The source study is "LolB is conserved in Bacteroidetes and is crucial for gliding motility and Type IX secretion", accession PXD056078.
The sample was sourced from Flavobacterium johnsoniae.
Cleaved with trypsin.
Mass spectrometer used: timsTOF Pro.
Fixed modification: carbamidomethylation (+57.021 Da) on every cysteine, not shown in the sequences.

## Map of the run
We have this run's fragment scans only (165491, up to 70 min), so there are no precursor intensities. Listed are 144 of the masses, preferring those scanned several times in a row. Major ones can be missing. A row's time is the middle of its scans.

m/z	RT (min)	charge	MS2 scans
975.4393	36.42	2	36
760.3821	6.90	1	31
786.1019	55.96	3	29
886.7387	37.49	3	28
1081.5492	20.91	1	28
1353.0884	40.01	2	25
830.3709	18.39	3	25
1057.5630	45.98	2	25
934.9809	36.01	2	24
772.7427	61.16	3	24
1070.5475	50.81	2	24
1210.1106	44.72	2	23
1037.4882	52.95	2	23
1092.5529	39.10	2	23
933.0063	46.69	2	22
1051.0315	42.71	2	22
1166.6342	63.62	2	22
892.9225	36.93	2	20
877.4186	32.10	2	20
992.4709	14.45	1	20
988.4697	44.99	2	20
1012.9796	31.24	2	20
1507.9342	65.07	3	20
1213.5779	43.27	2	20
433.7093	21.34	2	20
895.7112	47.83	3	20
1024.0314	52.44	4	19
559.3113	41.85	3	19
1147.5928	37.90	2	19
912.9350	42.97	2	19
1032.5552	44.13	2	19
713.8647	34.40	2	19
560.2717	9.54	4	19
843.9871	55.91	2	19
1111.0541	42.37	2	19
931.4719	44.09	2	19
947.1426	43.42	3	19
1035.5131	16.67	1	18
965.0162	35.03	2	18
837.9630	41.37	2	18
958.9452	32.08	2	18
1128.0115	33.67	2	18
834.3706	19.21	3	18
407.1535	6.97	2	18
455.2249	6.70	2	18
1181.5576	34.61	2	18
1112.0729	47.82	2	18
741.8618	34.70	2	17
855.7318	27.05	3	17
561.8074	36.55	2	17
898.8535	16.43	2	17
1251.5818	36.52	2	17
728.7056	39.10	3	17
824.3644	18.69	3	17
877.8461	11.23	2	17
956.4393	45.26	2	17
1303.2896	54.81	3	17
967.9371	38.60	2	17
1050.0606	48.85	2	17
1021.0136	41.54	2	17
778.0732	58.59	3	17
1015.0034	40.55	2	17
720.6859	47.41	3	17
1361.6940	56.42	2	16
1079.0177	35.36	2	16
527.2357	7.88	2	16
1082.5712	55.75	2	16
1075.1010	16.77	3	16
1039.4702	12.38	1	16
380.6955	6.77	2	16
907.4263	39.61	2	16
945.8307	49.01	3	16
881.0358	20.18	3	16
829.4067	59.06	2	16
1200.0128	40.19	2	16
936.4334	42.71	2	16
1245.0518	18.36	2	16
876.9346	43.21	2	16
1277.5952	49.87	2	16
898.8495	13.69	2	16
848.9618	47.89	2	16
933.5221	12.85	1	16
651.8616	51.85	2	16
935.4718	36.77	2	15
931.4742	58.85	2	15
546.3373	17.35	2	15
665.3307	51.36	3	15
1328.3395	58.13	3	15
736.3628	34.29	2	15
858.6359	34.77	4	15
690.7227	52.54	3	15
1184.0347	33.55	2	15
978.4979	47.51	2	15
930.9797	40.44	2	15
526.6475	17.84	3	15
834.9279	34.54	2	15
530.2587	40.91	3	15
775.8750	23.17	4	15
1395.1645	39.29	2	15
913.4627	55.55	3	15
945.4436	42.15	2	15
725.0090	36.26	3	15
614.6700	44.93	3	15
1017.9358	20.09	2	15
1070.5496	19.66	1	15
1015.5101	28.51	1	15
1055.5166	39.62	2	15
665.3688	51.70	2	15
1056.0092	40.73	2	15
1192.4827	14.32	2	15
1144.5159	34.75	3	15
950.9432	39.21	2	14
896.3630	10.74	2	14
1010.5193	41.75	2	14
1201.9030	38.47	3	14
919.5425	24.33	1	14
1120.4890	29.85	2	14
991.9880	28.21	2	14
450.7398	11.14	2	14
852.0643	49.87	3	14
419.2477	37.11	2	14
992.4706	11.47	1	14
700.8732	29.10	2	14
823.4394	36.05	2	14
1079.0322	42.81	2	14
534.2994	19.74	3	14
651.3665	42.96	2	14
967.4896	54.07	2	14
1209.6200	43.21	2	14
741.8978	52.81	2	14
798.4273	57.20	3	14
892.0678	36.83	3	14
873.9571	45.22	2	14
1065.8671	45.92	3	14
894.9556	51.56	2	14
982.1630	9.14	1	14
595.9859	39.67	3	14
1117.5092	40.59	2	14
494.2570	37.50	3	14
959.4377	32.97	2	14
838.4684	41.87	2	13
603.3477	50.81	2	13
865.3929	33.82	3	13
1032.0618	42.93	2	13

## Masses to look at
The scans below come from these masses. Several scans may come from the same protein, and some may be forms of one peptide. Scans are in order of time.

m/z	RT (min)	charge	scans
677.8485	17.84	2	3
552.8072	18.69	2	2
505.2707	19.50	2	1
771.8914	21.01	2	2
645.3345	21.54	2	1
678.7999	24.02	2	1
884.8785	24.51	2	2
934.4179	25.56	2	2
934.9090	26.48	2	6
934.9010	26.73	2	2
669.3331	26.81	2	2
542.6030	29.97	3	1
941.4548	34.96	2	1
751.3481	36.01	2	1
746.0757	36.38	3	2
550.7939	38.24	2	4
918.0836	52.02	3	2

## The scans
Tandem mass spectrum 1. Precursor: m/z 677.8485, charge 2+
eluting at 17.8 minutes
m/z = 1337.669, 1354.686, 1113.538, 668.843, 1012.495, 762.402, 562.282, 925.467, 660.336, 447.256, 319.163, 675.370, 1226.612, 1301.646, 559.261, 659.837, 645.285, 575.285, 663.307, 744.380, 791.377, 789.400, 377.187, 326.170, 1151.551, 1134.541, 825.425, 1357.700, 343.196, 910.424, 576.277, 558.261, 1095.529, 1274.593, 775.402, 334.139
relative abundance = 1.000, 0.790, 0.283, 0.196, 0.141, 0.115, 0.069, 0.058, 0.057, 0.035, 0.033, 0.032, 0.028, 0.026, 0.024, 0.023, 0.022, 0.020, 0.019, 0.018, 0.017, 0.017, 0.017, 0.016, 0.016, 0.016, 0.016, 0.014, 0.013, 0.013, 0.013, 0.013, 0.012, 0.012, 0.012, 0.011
Top candidate: QITSYSIDKDGK
Probability correct: 99%
Close rivals: none found
Source protein: DUF306 domain-containing protein (Fjoh_0275, A5FNB6)
Ions assigned:
y3+ 319.163
b3-NH3+ 326.170
b3+ 343.196
y4+ 447.256
y5+ 562.282
b5-H2O+ 575.285
b10++ 576.277
b6-NH3+ 663.307
parent-H2O++ 668.843
y6+ 675.370
y7-H2O+ 744.380
y7+ 762.402
b7-H2O+ 775.402
y8+ 925.467
y9+ 1012.495
y10-H2O+ 1095.529
y10+ 1113.538
b10-NH3+ 1134.541
b10+ 1151.551
y11+ 1226.612
parent+ 1354.686

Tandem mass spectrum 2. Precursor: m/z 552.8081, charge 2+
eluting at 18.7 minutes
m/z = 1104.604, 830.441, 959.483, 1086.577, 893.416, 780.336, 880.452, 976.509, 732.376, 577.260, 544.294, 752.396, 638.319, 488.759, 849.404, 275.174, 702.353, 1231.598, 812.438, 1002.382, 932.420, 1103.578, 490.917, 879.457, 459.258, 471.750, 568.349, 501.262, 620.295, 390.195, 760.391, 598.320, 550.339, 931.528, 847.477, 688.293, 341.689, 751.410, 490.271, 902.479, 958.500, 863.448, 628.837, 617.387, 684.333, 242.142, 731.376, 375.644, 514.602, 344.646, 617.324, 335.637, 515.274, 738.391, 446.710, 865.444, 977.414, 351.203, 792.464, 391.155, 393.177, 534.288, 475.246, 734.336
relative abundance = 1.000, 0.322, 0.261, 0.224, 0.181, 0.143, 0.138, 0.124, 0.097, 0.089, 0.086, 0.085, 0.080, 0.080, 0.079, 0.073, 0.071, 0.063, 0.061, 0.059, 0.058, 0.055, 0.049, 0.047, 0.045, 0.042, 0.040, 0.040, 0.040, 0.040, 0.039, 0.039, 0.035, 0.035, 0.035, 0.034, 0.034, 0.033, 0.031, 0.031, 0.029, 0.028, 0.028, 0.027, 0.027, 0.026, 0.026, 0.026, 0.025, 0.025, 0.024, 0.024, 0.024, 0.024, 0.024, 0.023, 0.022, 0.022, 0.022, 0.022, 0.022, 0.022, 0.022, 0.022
Top candidate: KPQLTFDQK
Probability correct: 99%
Close rivals: none found
Source protein: DUF306 domain-containing protein (Fjoh_0275, A5FNB6)
Ions assigned:
y2+ 275.174
y3+ 390.195
y8++ 488.759
parent-NH3++ 544.294
b5-H2O+ 550.339
b5+ 568.349
y5-H2O+ 620.295
y5+ 638.319
y6+ 751.410
b7-H2O+ 812.438
b7+ 830.441
y7+ 879.457
b8+ 958.500
y8-NH3+ 959.483
y8+ 976.509
parent+ 1104.604

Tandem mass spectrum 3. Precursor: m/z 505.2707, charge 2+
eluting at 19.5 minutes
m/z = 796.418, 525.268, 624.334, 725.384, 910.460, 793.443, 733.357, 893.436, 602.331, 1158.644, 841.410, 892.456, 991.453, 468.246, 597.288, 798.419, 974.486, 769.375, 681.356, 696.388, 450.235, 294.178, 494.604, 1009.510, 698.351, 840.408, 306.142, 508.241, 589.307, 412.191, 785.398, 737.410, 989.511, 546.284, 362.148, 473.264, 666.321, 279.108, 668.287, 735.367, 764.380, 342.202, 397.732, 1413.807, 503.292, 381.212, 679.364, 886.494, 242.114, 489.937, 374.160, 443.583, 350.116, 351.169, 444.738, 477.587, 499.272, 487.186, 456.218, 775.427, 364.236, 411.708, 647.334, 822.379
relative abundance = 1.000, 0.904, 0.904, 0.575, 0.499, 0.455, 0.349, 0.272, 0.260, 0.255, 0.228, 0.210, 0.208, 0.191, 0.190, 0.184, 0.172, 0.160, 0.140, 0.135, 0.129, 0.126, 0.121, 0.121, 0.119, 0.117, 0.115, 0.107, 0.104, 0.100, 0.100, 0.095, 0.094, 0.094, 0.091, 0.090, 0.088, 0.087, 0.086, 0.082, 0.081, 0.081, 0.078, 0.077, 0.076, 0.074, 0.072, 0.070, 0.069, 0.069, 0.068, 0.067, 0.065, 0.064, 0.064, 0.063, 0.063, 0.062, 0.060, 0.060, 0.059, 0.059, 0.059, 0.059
Top candidate: VNATVGSSFK
Probability correct: 99%
Close rivals: none found
Source protein: Polygalacturonase-like protein Glycoside hydrolase family 28 (Fjoh_4088, A5FCH6)
Ions assigned:
y2+ 294.178
y3+ 381.212
y4-H2O+ 450.235
y4+ 468.246
y5-NH3+ 508.241
y5+ 525.268
y6+ 624.334
b8-H2O+ 698.351
y7+ 725.384
y8+ 796.418
y9-H2O+ 892.456
y9-NH3+ 893.436
y9+ 910.460

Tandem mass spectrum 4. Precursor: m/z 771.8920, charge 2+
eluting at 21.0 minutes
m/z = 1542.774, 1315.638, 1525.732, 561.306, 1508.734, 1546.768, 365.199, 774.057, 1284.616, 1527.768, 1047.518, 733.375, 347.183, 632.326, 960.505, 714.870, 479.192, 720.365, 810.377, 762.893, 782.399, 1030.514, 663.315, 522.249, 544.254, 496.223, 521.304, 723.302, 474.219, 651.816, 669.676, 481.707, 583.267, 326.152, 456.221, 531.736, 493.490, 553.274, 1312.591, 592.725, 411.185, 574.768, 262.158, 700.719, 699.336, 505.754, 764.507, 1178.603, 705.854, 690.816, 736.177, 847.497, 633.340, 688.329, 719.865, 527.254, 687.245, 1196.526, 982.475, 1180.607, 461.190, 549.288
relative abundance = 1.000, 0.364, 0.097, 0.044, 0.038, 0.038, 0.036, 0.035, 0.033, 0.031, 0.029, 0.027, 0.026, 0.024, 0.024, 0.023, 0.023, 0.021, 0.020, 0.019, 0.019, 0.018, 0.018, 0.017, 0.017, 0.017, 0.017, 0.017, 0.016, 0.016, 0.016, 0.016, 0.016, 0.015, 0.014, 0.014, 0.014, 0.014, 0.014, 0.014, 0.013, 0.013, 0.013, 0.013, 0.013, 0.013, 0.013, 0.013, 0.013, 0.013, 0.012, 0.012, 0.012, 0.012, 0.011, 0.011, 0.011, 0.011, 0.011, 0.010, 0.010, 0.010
Top candidate: NIHMSNITASNVNK
Probability correct: 99%
Close rivals: none found
Source protein: Polygalacturonase-like protein Glycoside hydrolase family 28 (Fjoh_4088, A5FCH6)
Ions assigned:
b3-H2O+ 347.183
b3+ 365.199
b8++ 456.221
y5+ 561.306
b5+ 583.267
y6+ 632.326
y13-H2O++ 705.854
y13++ 714.870
y7+ 733.375
parent-H2O++ 762.893
a7+ 782.399
b7+ 810.377
y9+ 960.505
b9+ 982.475
y10-NH3+ 1030.514
y11+ 1178.603
y12+ 1315.638
parent+ 1542.774

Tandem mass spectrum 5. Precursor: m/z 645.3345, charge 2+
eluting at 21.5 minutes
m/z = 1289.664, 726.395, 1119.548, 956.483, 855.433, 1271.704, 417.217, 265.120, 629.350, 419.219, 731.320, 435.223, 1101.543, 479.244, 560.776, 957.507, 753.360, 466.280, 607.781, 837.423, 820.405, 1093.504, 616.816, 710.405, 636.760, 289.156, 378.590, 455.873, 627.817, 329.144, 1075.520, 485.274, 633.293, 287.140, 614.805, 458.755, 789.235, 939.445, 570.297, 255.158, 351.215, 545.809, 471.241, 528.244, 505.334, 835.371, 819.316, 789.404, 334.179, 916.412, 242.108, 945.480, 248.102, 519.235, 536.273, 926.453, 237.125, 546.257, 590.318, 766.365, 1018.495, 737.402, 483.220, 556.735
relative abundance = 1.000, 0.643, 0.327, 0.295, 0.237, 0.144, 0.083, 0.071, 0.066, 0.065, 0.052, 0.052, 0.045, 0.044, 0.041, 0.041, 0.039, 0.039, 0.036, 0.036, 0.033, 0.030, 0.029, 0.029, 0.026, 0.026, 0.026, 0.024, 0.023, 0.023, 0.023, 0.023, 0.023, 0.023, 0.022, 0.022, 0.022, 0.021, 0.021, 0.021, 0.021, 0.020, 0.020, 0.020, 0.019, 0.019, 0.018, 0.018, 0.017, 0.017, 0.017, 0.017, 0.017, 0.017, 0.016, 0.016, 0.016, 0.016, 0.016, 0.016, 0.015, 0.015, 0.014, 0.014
Top candidate: GLYTEPYYKR
Probability correct: 99%
Close rivals: none found
Source protein: Polygalacturonase-like protein Glycoside hydrolase family 28 (Fjoh_4088, A5FCH6)
Ions assigned:
int(YT-CO) 237.125
int(YT) 265.120
b3+ 334.179
b4-H2O+ 417.217
y6-H2O++ 419.219
b4+ 435.223
y3+ 466.280
b5-H2O+ 546.257
y9++ 616.816
y4+ 629.350
y5+ 726.395
y6-H2O+ 837.423
y6+ 855.433
y7-NH3+ 939.445
y7+ 956.483
y8-H2O+ 1101.543
y8+ 1119.548

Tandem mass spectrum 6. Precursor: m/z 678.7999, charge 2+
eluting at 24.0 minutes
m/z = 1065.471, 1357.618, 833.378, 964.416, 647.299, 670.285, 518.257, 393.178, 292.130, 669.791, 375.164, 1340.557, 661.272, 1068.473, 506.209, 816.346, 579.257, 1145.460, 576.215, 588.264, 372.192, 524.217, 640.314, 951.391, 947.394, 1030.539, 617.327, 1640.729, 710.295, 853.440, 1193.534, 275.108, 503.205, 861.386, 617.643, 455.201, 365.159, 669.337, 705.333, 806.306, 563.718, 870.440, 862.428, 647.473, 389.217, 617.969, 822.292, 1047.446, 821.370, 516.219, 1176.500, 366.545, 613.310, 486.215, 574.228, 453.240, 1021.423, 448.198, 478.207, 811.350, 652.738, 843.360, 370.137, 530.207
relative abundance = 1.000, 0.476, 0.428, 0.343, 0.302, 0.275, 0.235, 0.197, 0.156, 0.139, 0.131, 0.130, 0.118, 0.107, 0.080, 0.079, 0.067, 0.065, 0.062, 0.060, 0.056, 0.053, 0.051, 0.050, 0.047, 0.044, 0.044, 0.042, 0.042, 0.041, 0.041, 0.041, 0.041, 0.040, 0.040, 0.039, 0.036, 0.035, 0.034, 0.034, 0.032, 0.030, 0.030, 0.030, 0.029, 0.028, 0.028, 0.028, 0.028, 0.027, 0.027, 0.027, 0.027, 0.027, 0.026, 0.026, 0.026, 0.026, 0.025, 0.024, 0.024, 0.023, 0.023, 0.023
Top candidate: YQTMWEEQNK
Probability correct: 99%
Close rivals: none found
Source protein: Polygalacturonase-like protein Glycoside hydrolase family 28 (Fjoh_4088, A5FCH6)
Ions assigned:
b2-NH3+ 275.108
b2+ 292.130
y3-NH3+ 372.192
b3-H2O+ 375.164
y3+ 389.217
b3+ 393.178
b4-H2O+ 506.209
y4+ 518.257
b4+ 524.217
int(MWEE) 576.215
y9-H2O++ 588.264
y5+ 647.299
parent-H2O++ 669.791
parent-NH3++ 670.285
b5+ 710.295
y6-NH3+ 816.346
y6+ 833.378
y7-NH3+ 947.394
y7+ 964.416
y8-H2O+ 1047.446
y8+ 1065.471
y9-NH3+ 1176.500
y9+ 1193.534

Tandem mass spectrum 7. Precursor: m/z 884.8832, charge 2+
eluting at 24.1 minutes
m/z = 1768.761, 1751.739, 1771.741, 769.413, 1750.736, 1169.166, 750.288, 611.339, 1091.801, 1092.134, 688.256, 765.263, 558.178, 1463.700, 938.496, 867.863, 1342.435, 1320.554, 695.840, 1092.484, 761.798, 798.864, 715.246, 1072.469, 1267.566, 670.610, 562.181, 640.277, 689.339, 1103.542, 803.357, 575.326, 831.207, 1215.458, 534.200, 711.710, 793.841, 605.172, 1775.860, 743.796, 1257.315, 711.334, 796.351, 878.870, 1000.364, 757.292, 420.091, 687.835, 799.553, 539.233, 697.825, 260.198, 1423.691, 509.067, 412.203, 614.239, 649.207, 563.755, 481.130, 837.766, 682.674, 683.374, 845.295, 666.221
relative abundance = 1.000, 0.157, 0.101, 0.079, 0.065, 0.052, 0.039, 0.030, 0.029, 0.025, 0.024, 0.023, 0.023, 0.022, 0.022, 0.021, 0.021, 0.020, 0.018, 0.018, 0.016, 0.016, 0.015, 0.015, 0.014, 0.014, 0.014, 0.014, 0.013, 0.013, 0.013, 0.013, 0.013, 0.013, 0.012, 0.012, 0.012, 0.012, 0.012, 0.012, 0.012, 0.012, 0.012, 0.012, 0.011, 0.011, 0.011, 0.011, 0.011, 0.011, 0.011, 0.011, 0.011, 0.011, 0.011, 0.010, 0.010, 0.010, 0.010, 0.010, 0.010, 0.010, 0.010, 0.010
Top candidate: YGNNGCNGYSASYTLK
Probability correct: 85%
Close rivals: none found
Source protein: DUF306 domain-containing protein (Fjoh_0275, A5FNB6)
Ions assigned:
y2+ 260.198
y5+ 611.339
b6-NH3+ 649.207
y7+ 769.413
y15++ 803.357
b9+ 1000.364
y10+ 1103.542
parent+ 1768.761

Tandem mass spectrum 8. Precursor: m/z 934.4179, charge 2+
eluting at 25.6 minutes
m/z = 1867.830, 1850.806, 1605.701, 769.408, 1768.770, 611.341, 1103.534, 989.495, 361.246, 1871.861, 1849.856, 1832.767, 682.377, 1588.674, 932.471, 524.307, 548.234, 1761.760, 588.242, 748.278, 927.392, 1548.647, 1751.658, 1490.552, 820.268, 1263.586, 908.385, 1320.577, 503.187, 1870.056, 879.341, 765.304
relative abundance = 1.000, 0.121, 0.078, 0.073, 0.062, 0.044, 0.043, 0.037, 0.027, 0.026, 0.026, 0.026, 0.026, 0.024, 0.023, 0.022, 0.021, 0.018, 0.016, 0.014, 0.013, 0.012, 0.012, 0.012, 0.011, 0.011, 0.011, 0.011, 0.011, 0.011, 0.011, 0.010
Against scan 7, the neutral mass is about 99.07 Da heavier. Recurring here: scan 7's y5+, y7+ and y10+.
Top candidate: VYGNNGCNGYSASYTLK
Probability correct: 99%
Close rivals: none found
Source protein: DUF306 domain-containing protein (Fjoh_0275, A5FNB6)
Ions assigned:
y3+ 361.246
y4+ 524.307
b6-NH3+ 588.242
y5+ 611.341
y6+ 682.377
b7-NH3+ 748.278
b7+ 765.304
y7+ 769.408
b8+ 879.341
y8+ 932.471
y9+ 989.495
y10+ 1103.534
y11+ 1263.586
y12+ 1320.577
b14-NH3+ 1490.552
y15-NH3+ 1588.674
y15+ 1605.701
y16+ 1768.770
parent+ 1867.830

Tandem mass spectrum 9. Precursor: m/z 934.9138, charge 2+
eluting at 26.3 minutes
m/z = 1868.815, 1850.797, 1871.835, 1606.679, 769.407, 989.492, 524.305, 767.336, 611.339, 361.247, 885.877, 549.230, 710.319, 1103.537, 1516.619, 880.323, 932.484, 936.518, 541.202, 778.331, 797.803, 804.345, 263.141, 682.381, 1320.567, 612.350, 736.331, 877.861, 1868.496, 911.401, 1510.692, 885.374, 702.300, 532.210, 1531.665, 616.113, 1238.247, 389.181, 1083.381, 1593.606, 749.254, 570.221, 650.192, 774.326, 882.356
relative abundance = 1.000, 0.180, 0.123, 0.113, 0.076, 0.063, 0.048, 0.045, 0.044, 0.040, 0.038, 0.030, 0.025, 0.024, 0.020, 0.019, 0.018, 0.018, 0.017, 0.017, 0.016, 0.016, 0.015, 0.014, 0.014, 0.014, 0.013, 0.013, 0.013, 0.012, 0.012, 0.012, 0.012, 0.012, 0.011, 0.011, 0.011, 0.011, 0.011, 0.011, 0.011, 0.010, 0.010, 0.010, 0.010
Relative to scan 8, the neutral mass is about 0.99 Da heavier. Shared peaks include scan 8's y3+, y4+, y5+, y6+, y7+, y9+ and y10+. Shifted by that mass: scan 8's b8+ to 880.323, y15+ to 1606.679.
Top candidate: VYGNN(+0.98)GCNGYSASYTLK
Probability correct: 85%
Close rivals: VYGN(+0.98)NGCNGYSASYTLK, probability 10%
Localization is not certain.
Source protein: DUF306 domain-containing protein (Fjoh_0275, A5FNB6)
Ions assigned (top candidate):
b2+ 263.141
y3+ 361.247
y4+ 524.305
b5+ 549.230
y5+ 611.339
y6+ 682.381
b7-NH3+ 749.254
y7+ 769.407
b8+ 880.323
y16++ 885.374
y9+ 989.492
b10-NH3+ 1083.381
y10+ 1103.537
y15+ 1606.679
parent+ 1868.815

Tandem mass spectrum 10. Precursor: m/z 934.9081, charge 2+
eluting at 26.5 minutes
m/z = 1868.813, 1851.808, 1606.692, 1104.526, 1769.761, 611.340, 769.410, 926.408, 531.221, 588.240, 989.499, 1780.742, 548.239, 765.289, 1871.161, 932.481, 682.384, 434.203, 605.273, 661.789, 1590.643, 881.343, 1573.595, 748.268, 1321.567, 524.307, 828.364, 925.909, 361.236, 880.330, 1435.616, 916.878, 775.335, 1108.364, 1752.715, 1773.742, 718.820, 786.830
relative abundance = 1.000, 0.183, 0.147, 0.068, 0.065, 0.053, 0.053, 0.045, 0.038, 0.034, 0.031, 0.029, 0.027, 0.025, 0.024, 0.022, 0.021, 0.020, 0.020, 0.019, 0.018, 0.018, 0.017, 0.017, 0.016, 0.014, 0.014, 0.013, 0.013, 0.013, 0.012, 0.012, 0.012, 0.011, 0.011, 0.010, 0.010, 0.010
The same precursor as scan 9 and at about the same time. A modification may sit on another residue here, which would move the fragments between the two sites. Shared peaks include scan 9's b8+, y4+, y5+, y6+, y7+, y9+ and y15+.
Top candidate: VYGNNGCN(+0.98)GYSASYTLK
Probability correct: 99%
Close rivals: none found
Source protein: DUF306 domain-containing protein (Fjoh_0275, A5FNB6)
Ions assigned:
b4+ 434.203
y4+ 524.307
b5-NH3+ 531.221
b5+ 548.239
b6-NH3+ 588.240
b6+ 605.273
y5+ 611.340
y6+ 682.384
b7-NH3+ 748.268
b7+ 765.289
y7+ 769.410
y14++ 775.335
b8+ 880.330
parent-H2O++ 925.909
parent-NH3++ 926.408
y8+ 932.481
y9+ 989.499
y10+ 1104.526
y12+ 1321.567
y13+ 1435.616
y15+ 1606.692
y16-NH3+ 1752.715
y16+ 1769.761
parent+ 1868.813

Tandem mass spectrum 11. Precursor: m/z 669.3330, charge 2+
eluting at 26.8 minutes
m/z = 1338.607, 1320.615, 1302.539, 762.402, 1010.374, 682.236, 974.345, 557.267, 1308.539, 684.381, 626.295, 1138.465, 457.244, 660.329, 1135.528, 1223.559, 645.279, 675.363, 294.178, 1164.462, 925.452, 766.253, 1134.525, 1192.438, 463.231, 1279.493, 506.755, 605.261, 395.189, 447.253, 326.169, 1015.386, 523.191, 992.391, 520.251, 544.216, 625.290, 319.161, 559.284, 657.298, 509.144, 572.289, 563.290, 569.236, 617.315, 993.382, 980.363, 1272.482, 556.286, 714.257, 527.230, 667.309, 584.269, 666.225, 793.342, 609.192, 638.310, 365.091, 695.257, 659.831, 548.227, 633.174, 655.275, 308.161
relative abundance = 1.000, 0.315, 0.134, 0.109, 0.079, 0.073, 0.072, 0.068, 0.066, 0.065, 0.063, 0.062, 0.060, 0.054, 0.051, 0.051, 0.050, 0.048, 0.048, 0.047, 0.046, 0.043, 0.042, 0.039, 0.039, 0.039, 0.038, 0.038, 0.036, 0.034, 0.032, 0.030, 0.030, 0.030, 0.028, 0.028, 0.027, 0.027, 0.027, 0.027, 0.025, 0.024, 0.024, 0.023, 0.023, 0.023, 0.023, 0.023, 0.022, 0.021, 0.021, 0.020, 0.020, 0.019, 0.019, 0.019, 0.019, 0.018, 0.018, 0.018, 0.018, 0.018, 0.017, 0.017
Relative to scan 1, the neutral mass is about 17.03 Da lighter. Shared peaks include that scan's y3+, y4+, y6+, y7+ and y8+. Shifted by that mass: scan 1's b3+ to 326.169, b10+ to 1134.525.
Top candidate: (-17.03)-QITSYSIDKDGK
Probability correct: 99%
Close rivals: none found
Source protein: DUF306 domain-containing protein (Fjoh_0275, A5FNB6)
Ions assigned:
b3-H2O+ 308.161
y3+ 319.161
b3+ 326.169
b4-H2O+ 395.189
y4+ 447.253
y8++ 463.231
y9++ 506.755
y10++ 557.267
b6-H2O+ 645.279
parent-H2O++ 660.329
y6+ 675.363
y7+ 762.402
y8+ 925.452
b10+ 1134.525
b10+ isotope 1135.528

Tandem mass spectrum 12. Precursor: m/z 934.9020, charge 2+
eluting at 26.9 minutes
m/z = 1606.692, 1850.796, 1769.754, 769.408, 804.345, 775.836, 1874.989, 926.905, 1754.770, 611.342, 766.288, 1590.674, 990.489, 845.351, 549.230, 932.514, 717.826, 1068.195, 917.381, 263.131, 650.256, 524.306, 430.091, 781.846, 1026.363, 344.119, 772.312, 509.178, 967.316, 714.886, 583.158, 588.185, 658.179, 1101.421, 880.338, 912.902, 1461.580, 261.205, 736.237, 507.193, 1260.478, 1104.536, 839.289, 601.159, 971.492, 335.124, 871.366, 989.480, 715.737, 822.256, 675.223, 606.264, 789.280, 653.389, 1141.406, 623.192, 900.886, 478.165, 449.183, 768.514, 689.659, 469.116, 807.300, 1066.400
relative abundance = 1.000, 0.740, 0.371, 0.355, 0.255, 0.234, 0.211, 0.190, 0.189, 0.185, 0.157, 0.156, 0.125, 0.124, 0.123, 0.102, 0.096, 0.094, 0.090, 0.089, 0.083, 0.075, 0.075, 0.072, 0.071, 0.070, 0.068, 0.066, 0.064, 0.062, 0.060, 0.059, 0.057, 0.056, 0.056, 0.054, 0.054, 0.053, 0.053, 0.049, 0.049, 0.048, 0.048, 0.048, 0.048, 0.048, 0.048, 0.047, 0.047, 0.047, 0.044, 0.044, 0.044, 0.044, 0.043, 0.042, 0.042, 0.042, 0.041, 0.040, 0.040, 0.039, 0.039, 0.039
The same precursor as scan 10 and at about the same time. A modification may sit on another residue here, which would move the fragments between the two sites. Recurring here: scan 10's b8+, y4+, y5+, y7+, y9+, y15+ and y16+.
Top candidate: VYGNN(+0.98)GCNGYSASYTLK
Probability correct: 65%
Close rivals: VYGN(+0.98)NGCNGYSASYTLK, probability 30%
Localization is not certain.
Source protein: DUF306 domain-containing protein (Fjoh_0275, A5FNB6)
Ions assigned (top candidate):
int(GNN(+0.98)G) 344.119
y4+ 524.306
b5+ 549.230
y5+ 611.342
b7+ 766.288
y7+ 769.408
b8+ 880.338
y9-H2O+ 971.492
y9+ 989.480
y15+ 1606.692
y16+ 1769.754

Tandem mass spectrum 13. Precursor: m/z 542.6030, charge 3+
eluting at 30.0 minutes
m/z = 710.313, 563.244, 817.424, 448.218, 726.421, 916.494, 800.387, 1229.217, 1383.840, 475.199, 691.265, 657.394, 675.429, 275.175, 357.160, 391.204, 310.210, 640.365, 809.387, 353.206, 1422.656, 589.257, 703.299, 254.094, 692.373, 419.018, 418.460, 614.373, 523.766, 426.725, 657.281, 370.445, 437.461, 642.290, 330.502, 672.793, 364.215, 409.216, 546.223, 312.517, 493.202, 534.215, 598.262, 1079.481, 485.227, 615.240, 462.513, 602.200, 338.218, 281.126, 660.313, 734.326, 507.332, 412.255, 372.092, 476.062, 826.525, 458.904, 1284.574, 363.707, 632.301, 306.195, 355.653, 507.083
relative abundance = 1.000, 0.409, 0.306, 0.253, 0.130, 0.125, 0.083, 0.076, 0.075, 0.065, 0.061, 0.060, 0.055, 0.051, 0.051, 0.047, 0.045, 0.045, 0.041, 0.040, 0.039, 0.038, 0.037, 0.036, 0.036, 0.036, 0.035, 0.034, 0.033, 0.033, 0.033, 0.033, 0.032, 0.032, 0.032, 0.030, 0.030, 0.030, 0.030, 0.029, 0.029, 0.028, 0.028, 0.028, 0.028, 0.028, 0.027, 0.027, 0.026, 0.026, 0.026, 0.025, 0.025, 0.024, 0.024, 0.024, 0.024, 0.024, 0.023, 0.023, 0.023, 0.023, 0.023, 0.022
Top candidate: KITISNCVFDGTDR
Probability correct: 90%
Close rivals: none found
Source protein: Polygalacturonase-like protein Glycoside hydrolase family 28 (Fjoh_4088, A5FCH6)
Ions assigned:
b7++ 409.216
y4+ 448.218
int(ISNC) 475.199
y5+ 563.244
b6-NH3+ 640.365
y11++ 642.290
b6+ 657.394
y6+ 710.313
y7+ 809.387
b7+ 817.424
b8+ 916.494

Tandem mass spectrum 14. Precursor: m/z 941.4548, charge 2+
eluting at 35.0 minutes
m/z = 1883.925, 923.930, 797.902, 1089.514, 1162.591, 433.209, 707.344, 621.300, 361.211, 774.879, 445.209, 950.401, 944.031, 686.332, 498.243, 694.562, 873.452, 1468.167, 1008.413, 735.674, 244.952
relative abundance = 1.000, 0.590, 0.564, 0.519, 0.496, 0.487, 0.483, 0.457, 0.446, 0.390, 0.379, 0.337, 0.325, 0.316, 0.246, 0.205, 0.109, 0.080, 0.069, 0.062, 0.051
Top candidate: EGFTVSTATDVEFHDVK
Probability correct: 90%
Close rivals: none found
Source protein: Polygalacturonase-like protein Glycoside hydrolase family 28 (Fjoh_4088, A5FCH6)
Ions assigned:
y3+ 361.211
b6+ 621.300
y14++ 774.879
y7+ 873.452
y9+ 1089.514

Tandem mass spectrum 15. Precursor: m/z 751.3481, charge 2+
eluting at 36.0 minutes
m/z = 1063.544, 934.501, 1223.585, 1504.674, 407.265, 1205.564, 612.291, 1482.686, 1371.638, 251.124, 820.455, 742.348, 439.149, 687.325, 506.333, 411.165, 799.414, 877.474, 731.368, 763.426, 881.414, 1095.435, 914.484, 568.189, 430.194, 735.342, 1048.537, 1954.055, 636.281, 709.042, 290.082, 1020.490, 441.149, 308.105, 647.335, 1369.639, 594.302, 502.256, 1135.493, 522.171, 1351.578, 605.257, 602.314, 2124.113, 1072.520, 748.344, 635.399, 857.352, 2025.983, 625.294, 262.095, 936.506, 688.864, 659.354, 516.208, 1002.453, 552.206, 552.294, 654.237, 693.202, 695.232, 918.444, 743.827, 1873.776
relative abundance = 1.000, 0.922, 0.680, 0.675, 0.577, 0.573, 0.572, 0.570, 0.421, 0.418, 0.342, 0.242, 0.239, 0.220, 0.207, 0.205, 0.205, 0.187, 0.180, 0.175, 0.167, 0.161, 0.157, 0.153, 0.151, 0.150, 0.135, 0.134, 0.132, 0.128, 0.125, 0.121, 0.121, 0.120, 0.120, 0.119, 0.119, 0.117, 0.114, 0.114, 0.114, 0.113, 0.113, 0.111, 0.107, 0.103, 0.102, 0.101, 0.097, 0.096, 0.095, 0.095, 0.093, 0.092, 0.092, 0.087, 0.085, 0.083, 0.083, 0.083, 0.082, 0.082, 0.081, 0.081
Top candidate: MFCEGGGEQVFLK
Probability correct: 99%
Close rivals: none found
Source protein: DUF306 domain-containing protein (Fjoh_0275, A5FNB6)
Ions assigned:
a2+ 251.124
int(CE) 290.082
int(FC) 308.105
y3+ 407.265
b3+ 439.149
y4+ 506.333
b4+ 568.189
y11++ 612.291
parent-H2O++ 742.348
y6+ 763.426
y7+ 820.455
y8+ 877.474
y9+ 934.501
y10+ 1063.544
b10+ 1095.435
y11-H2O+ 1205.564
y11+ 1223.585

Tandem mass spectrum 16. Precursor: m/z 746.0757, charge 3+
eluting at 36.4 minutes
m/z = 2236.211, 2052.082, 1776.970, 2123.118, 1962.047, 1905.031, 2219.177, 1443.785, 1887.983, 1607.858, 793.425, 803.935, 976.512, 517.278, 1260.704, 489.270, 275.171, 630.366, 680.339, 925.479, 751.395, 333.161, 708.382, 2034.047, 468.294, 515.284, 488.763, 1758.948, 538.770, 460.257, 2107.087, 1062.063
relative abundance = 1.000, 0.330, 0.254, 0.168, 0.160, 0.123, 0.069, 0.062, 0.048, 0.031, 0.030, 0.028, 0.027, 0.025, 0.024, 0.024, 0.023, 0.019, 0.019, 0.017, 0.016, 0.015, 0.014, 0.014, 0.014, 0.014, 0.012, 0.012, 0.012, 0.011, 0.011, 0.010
Relative to scan 2, the neutral mass is about 1131.60 Da heavier. Recurring here: that scan's y2+, y6+, y8+ and y8++. Moved by the same mass: scan 2's b7+ to 1962.047 (b17+ here).
Top candidate: IAFQGLYPNKKPQLTFDQK
Probability correct: 99%
Close rivals: none found
Source protein: DUF306 domain-containing protein (Fjoh_0275, A5FNB6)
Ions assigned:
y2+ 275.171
b4+ 460.257
int(PNKK) 468.294
y8++ 488.763
b5+ 517.278
b6+ 630.366
y18+++ 708.382
y6+ 751.395
b7+ 793.425
y13++ 803.935
y8+ 976.512
y18++ 1062.063
b11+ 1260.704
y12+ 1443.785
y15-H2O+ 1758.948
y15+ 1776.970
y16-NH3+ 1887.983
y16+ 1905.031
b17+ 1962.047
y17-H2O+ 2034.047
y17+ 2052.082
y18+ 2123.118
parent+ 2236.211

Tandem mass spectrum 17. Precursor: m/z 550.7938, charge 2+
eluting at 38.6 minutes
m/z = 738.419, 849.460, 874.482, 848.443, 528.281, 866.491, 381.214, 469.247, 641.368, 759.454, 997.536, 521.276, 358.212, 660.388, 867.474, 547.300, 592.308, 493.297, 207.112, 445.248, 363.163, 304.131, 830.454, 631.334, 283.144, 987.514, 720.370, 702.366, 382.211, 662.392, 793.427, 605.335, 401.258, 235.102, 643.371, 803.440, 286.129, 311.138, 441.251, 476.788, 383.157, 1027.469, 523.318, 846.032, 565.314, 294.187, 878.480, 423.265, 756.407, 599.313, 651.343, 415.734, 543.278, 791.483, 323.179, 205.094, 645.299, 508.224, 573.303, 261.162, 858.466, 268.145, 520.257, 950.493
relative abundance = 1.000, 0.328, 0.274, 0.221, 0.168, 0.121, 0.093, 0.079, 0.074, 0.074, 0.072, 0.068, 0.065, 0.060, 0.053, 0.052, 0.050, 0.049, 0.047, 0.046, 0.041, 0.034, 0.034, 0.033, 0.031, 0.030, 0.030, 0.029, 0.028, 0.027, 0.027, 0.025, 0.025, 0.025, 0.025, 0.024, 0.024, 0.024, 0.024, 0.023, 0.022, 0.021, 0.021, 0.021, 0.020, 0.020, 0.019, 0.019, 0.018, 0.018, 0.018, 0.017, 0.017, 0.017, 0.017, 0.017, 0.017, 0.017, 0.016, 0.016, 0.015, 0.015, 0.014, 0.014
Top candidate: SFQPLFYAK
Probability correct: 99%
Close rivals: none found
Source protein: Polygalacturonase-like protein Glycoside hydrolase family 28 (Fjoh_4088, A5FCH6)
Ions assigned:
a2+ 207.112
int(LF) 261.162
int(FY-CO) 283.144
int(FY) 311.138
int(PLF) 358.212
b3+ 363.163
y3+ 381.214
int(PLFY) 521.276
y4+ 528.281
b5+ 573.303
y5+ 641.368
b6-H2O+ 702.366
b6+ 720.370
y6+ 738.419
y7-NH3+ 849.460
Further peaks fit a co-eluting peptide: NIDVILMQR (2+), giving y4+ 547.300, y5+ 660.388, y6+ 759.454, y7+ 874.482

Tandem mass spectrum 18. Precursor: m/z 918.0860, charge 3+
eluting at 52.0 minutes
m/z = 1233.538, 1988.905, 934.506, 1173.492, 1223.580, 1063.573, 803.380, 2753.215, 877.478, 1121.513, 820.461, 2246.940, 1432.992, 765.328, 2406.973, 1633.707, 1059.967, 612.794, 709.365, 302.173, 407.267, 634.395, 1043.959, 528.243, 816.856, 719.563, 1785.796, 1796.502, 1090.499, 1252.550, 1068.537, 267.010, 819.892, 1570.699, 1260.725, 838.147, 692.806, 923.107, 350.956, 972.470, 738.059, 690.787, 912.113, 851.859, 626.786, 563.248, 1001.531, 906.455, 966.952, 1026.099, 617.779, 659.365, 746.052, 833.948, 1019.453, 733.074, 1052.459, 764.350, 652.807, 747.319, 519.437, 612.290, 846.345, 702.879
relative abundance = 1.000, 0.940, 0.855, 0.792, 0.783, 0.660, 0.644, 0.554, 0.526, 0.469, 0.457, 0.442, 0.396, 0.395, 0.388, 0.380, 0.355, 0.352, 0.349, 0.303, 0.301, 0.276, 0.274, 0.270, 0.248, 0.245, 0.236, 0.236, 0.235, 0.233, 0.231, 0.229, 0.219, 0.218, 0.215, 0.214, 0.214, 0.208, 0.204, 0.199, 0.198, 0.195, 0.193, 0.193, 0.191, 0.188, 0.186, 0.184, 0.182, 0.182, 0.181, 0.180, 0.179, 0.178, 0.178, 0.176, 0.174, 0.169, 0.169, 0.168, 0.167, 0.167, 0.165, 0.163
Compared with scan 15, the neutral mass is about 1250.55 Da heavier. Recurring here: scan 15's y3+, y7+, y8+, y9+, y11+ and y11++.
Top candidate: SLTFGEEGPTTMMFCEGGGEQVFLK
Probability correct: 90%
Close rivals: none found
Source protein: DUF306 domain-containing protein (Fjoh_0275, A5FNB6)
Ions assigned:
b3+ 302.173
y3+ 407.267
y11++ 612.290
y5+ 634.395
b7+ 764.350
y7+ 820.461
y8+ 877.478
y9+ 934.506
y11+ 1223.580
b12-H2O+ 1233.538
y18+ 1988.905
b21+ 2246.940

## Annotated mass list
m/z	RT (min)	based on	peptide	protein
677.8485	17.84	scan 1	QITSYSIDKDGK	DUF306 domain-containing protein (A5FNB6)
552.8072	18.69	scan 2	KPQLTFDQK	DUF306 domain-containing protein (A5FNB6)
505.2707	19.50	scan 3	VNATVGSSFK	Polygalacturonase-like protein Glycoside hydrolase family 28 (A5FCH6)
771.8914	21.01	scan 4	NIHMSNITASNVNK	Polygalacturonase-like protein Glycoside hydrolase family 28 (A5FCH6)
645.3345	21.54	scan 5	GLYTEPYYKR	Polygalacturonase-like protein Glycoside hydrolase family 28 (A5FCH6)
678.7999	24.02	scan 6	YQTMWEEQNK	Polygalacturonase-like protein Glycoside hydrolase family 28 (A5FCH6)
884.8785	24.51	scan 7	YGNNGCNGYSASYTLK	DUF306 domain-containing protein (A5FNB6)
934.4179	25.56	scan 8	VYGNNGCNGYSASYTLK	DUF306 domain-containing protein (A5FNB6)
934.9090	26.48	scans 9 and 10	VYGNNGCN(+0.98)GYSASYTLK	DUF306 domain-containing protein (A5FNB6)
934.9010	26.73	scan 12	VYGNN(+0.98)GCNGYSASYTLK (site uncertain)	DUF306 domain-containing protein (A5FNB6)
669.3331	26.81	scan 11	(-17.03)-QITSYSIDKDGK	DUF306 domain-containing protein (A5FNB6)
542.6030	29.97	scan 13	KITISNCVFDGTDR	Polygalacturonase-like protein Glycoside hydrolase family 28 (A5FCH6)
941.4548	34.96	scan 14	EGFTVSTATDVEFHDVK	Polygalacturonase-like protein Glycoside hydrolase family 28 (A5FCH6)
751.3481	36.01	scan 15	MFCEGGGEQVFLK	DUF306 domain-containing protein (A5FNB6)
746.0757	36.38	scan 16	IAFQGLYPNKKPQLTFDQK	DUF306 domain-containing protein (A5FNB6)
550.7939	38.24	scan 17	SFQPLFYAK	Polygalacturonase-like protein Glycoside hydrolase family 28 (A5FCH6)
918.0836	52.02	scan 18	SLTFGEEGPTTMMFCEGGGEQVFLK	DUF306 domain-containing protein (A5FNB6)

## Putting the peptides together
- Scans 1, 2, 7, 8, 9, 10, 11, 12, 15, 16 and 18: 7 peptides of DUF306 domain-containing protein (Fjoh_0275, A5FNB6). These scans cover residues 46-64, 68-84, 87-111 and 115-126 of its 145 residues.
- Scans 3, 4, 5, 6, 13, 14 and 17: 7 peptides of Polygalacturonase-like protein Glycoside hydrolase family 28 (Fjoh_4088, A5FCH6). These scans cover residues 109-117, 156-175, 304-317, 373-386 and 412-438 of its 522 residues.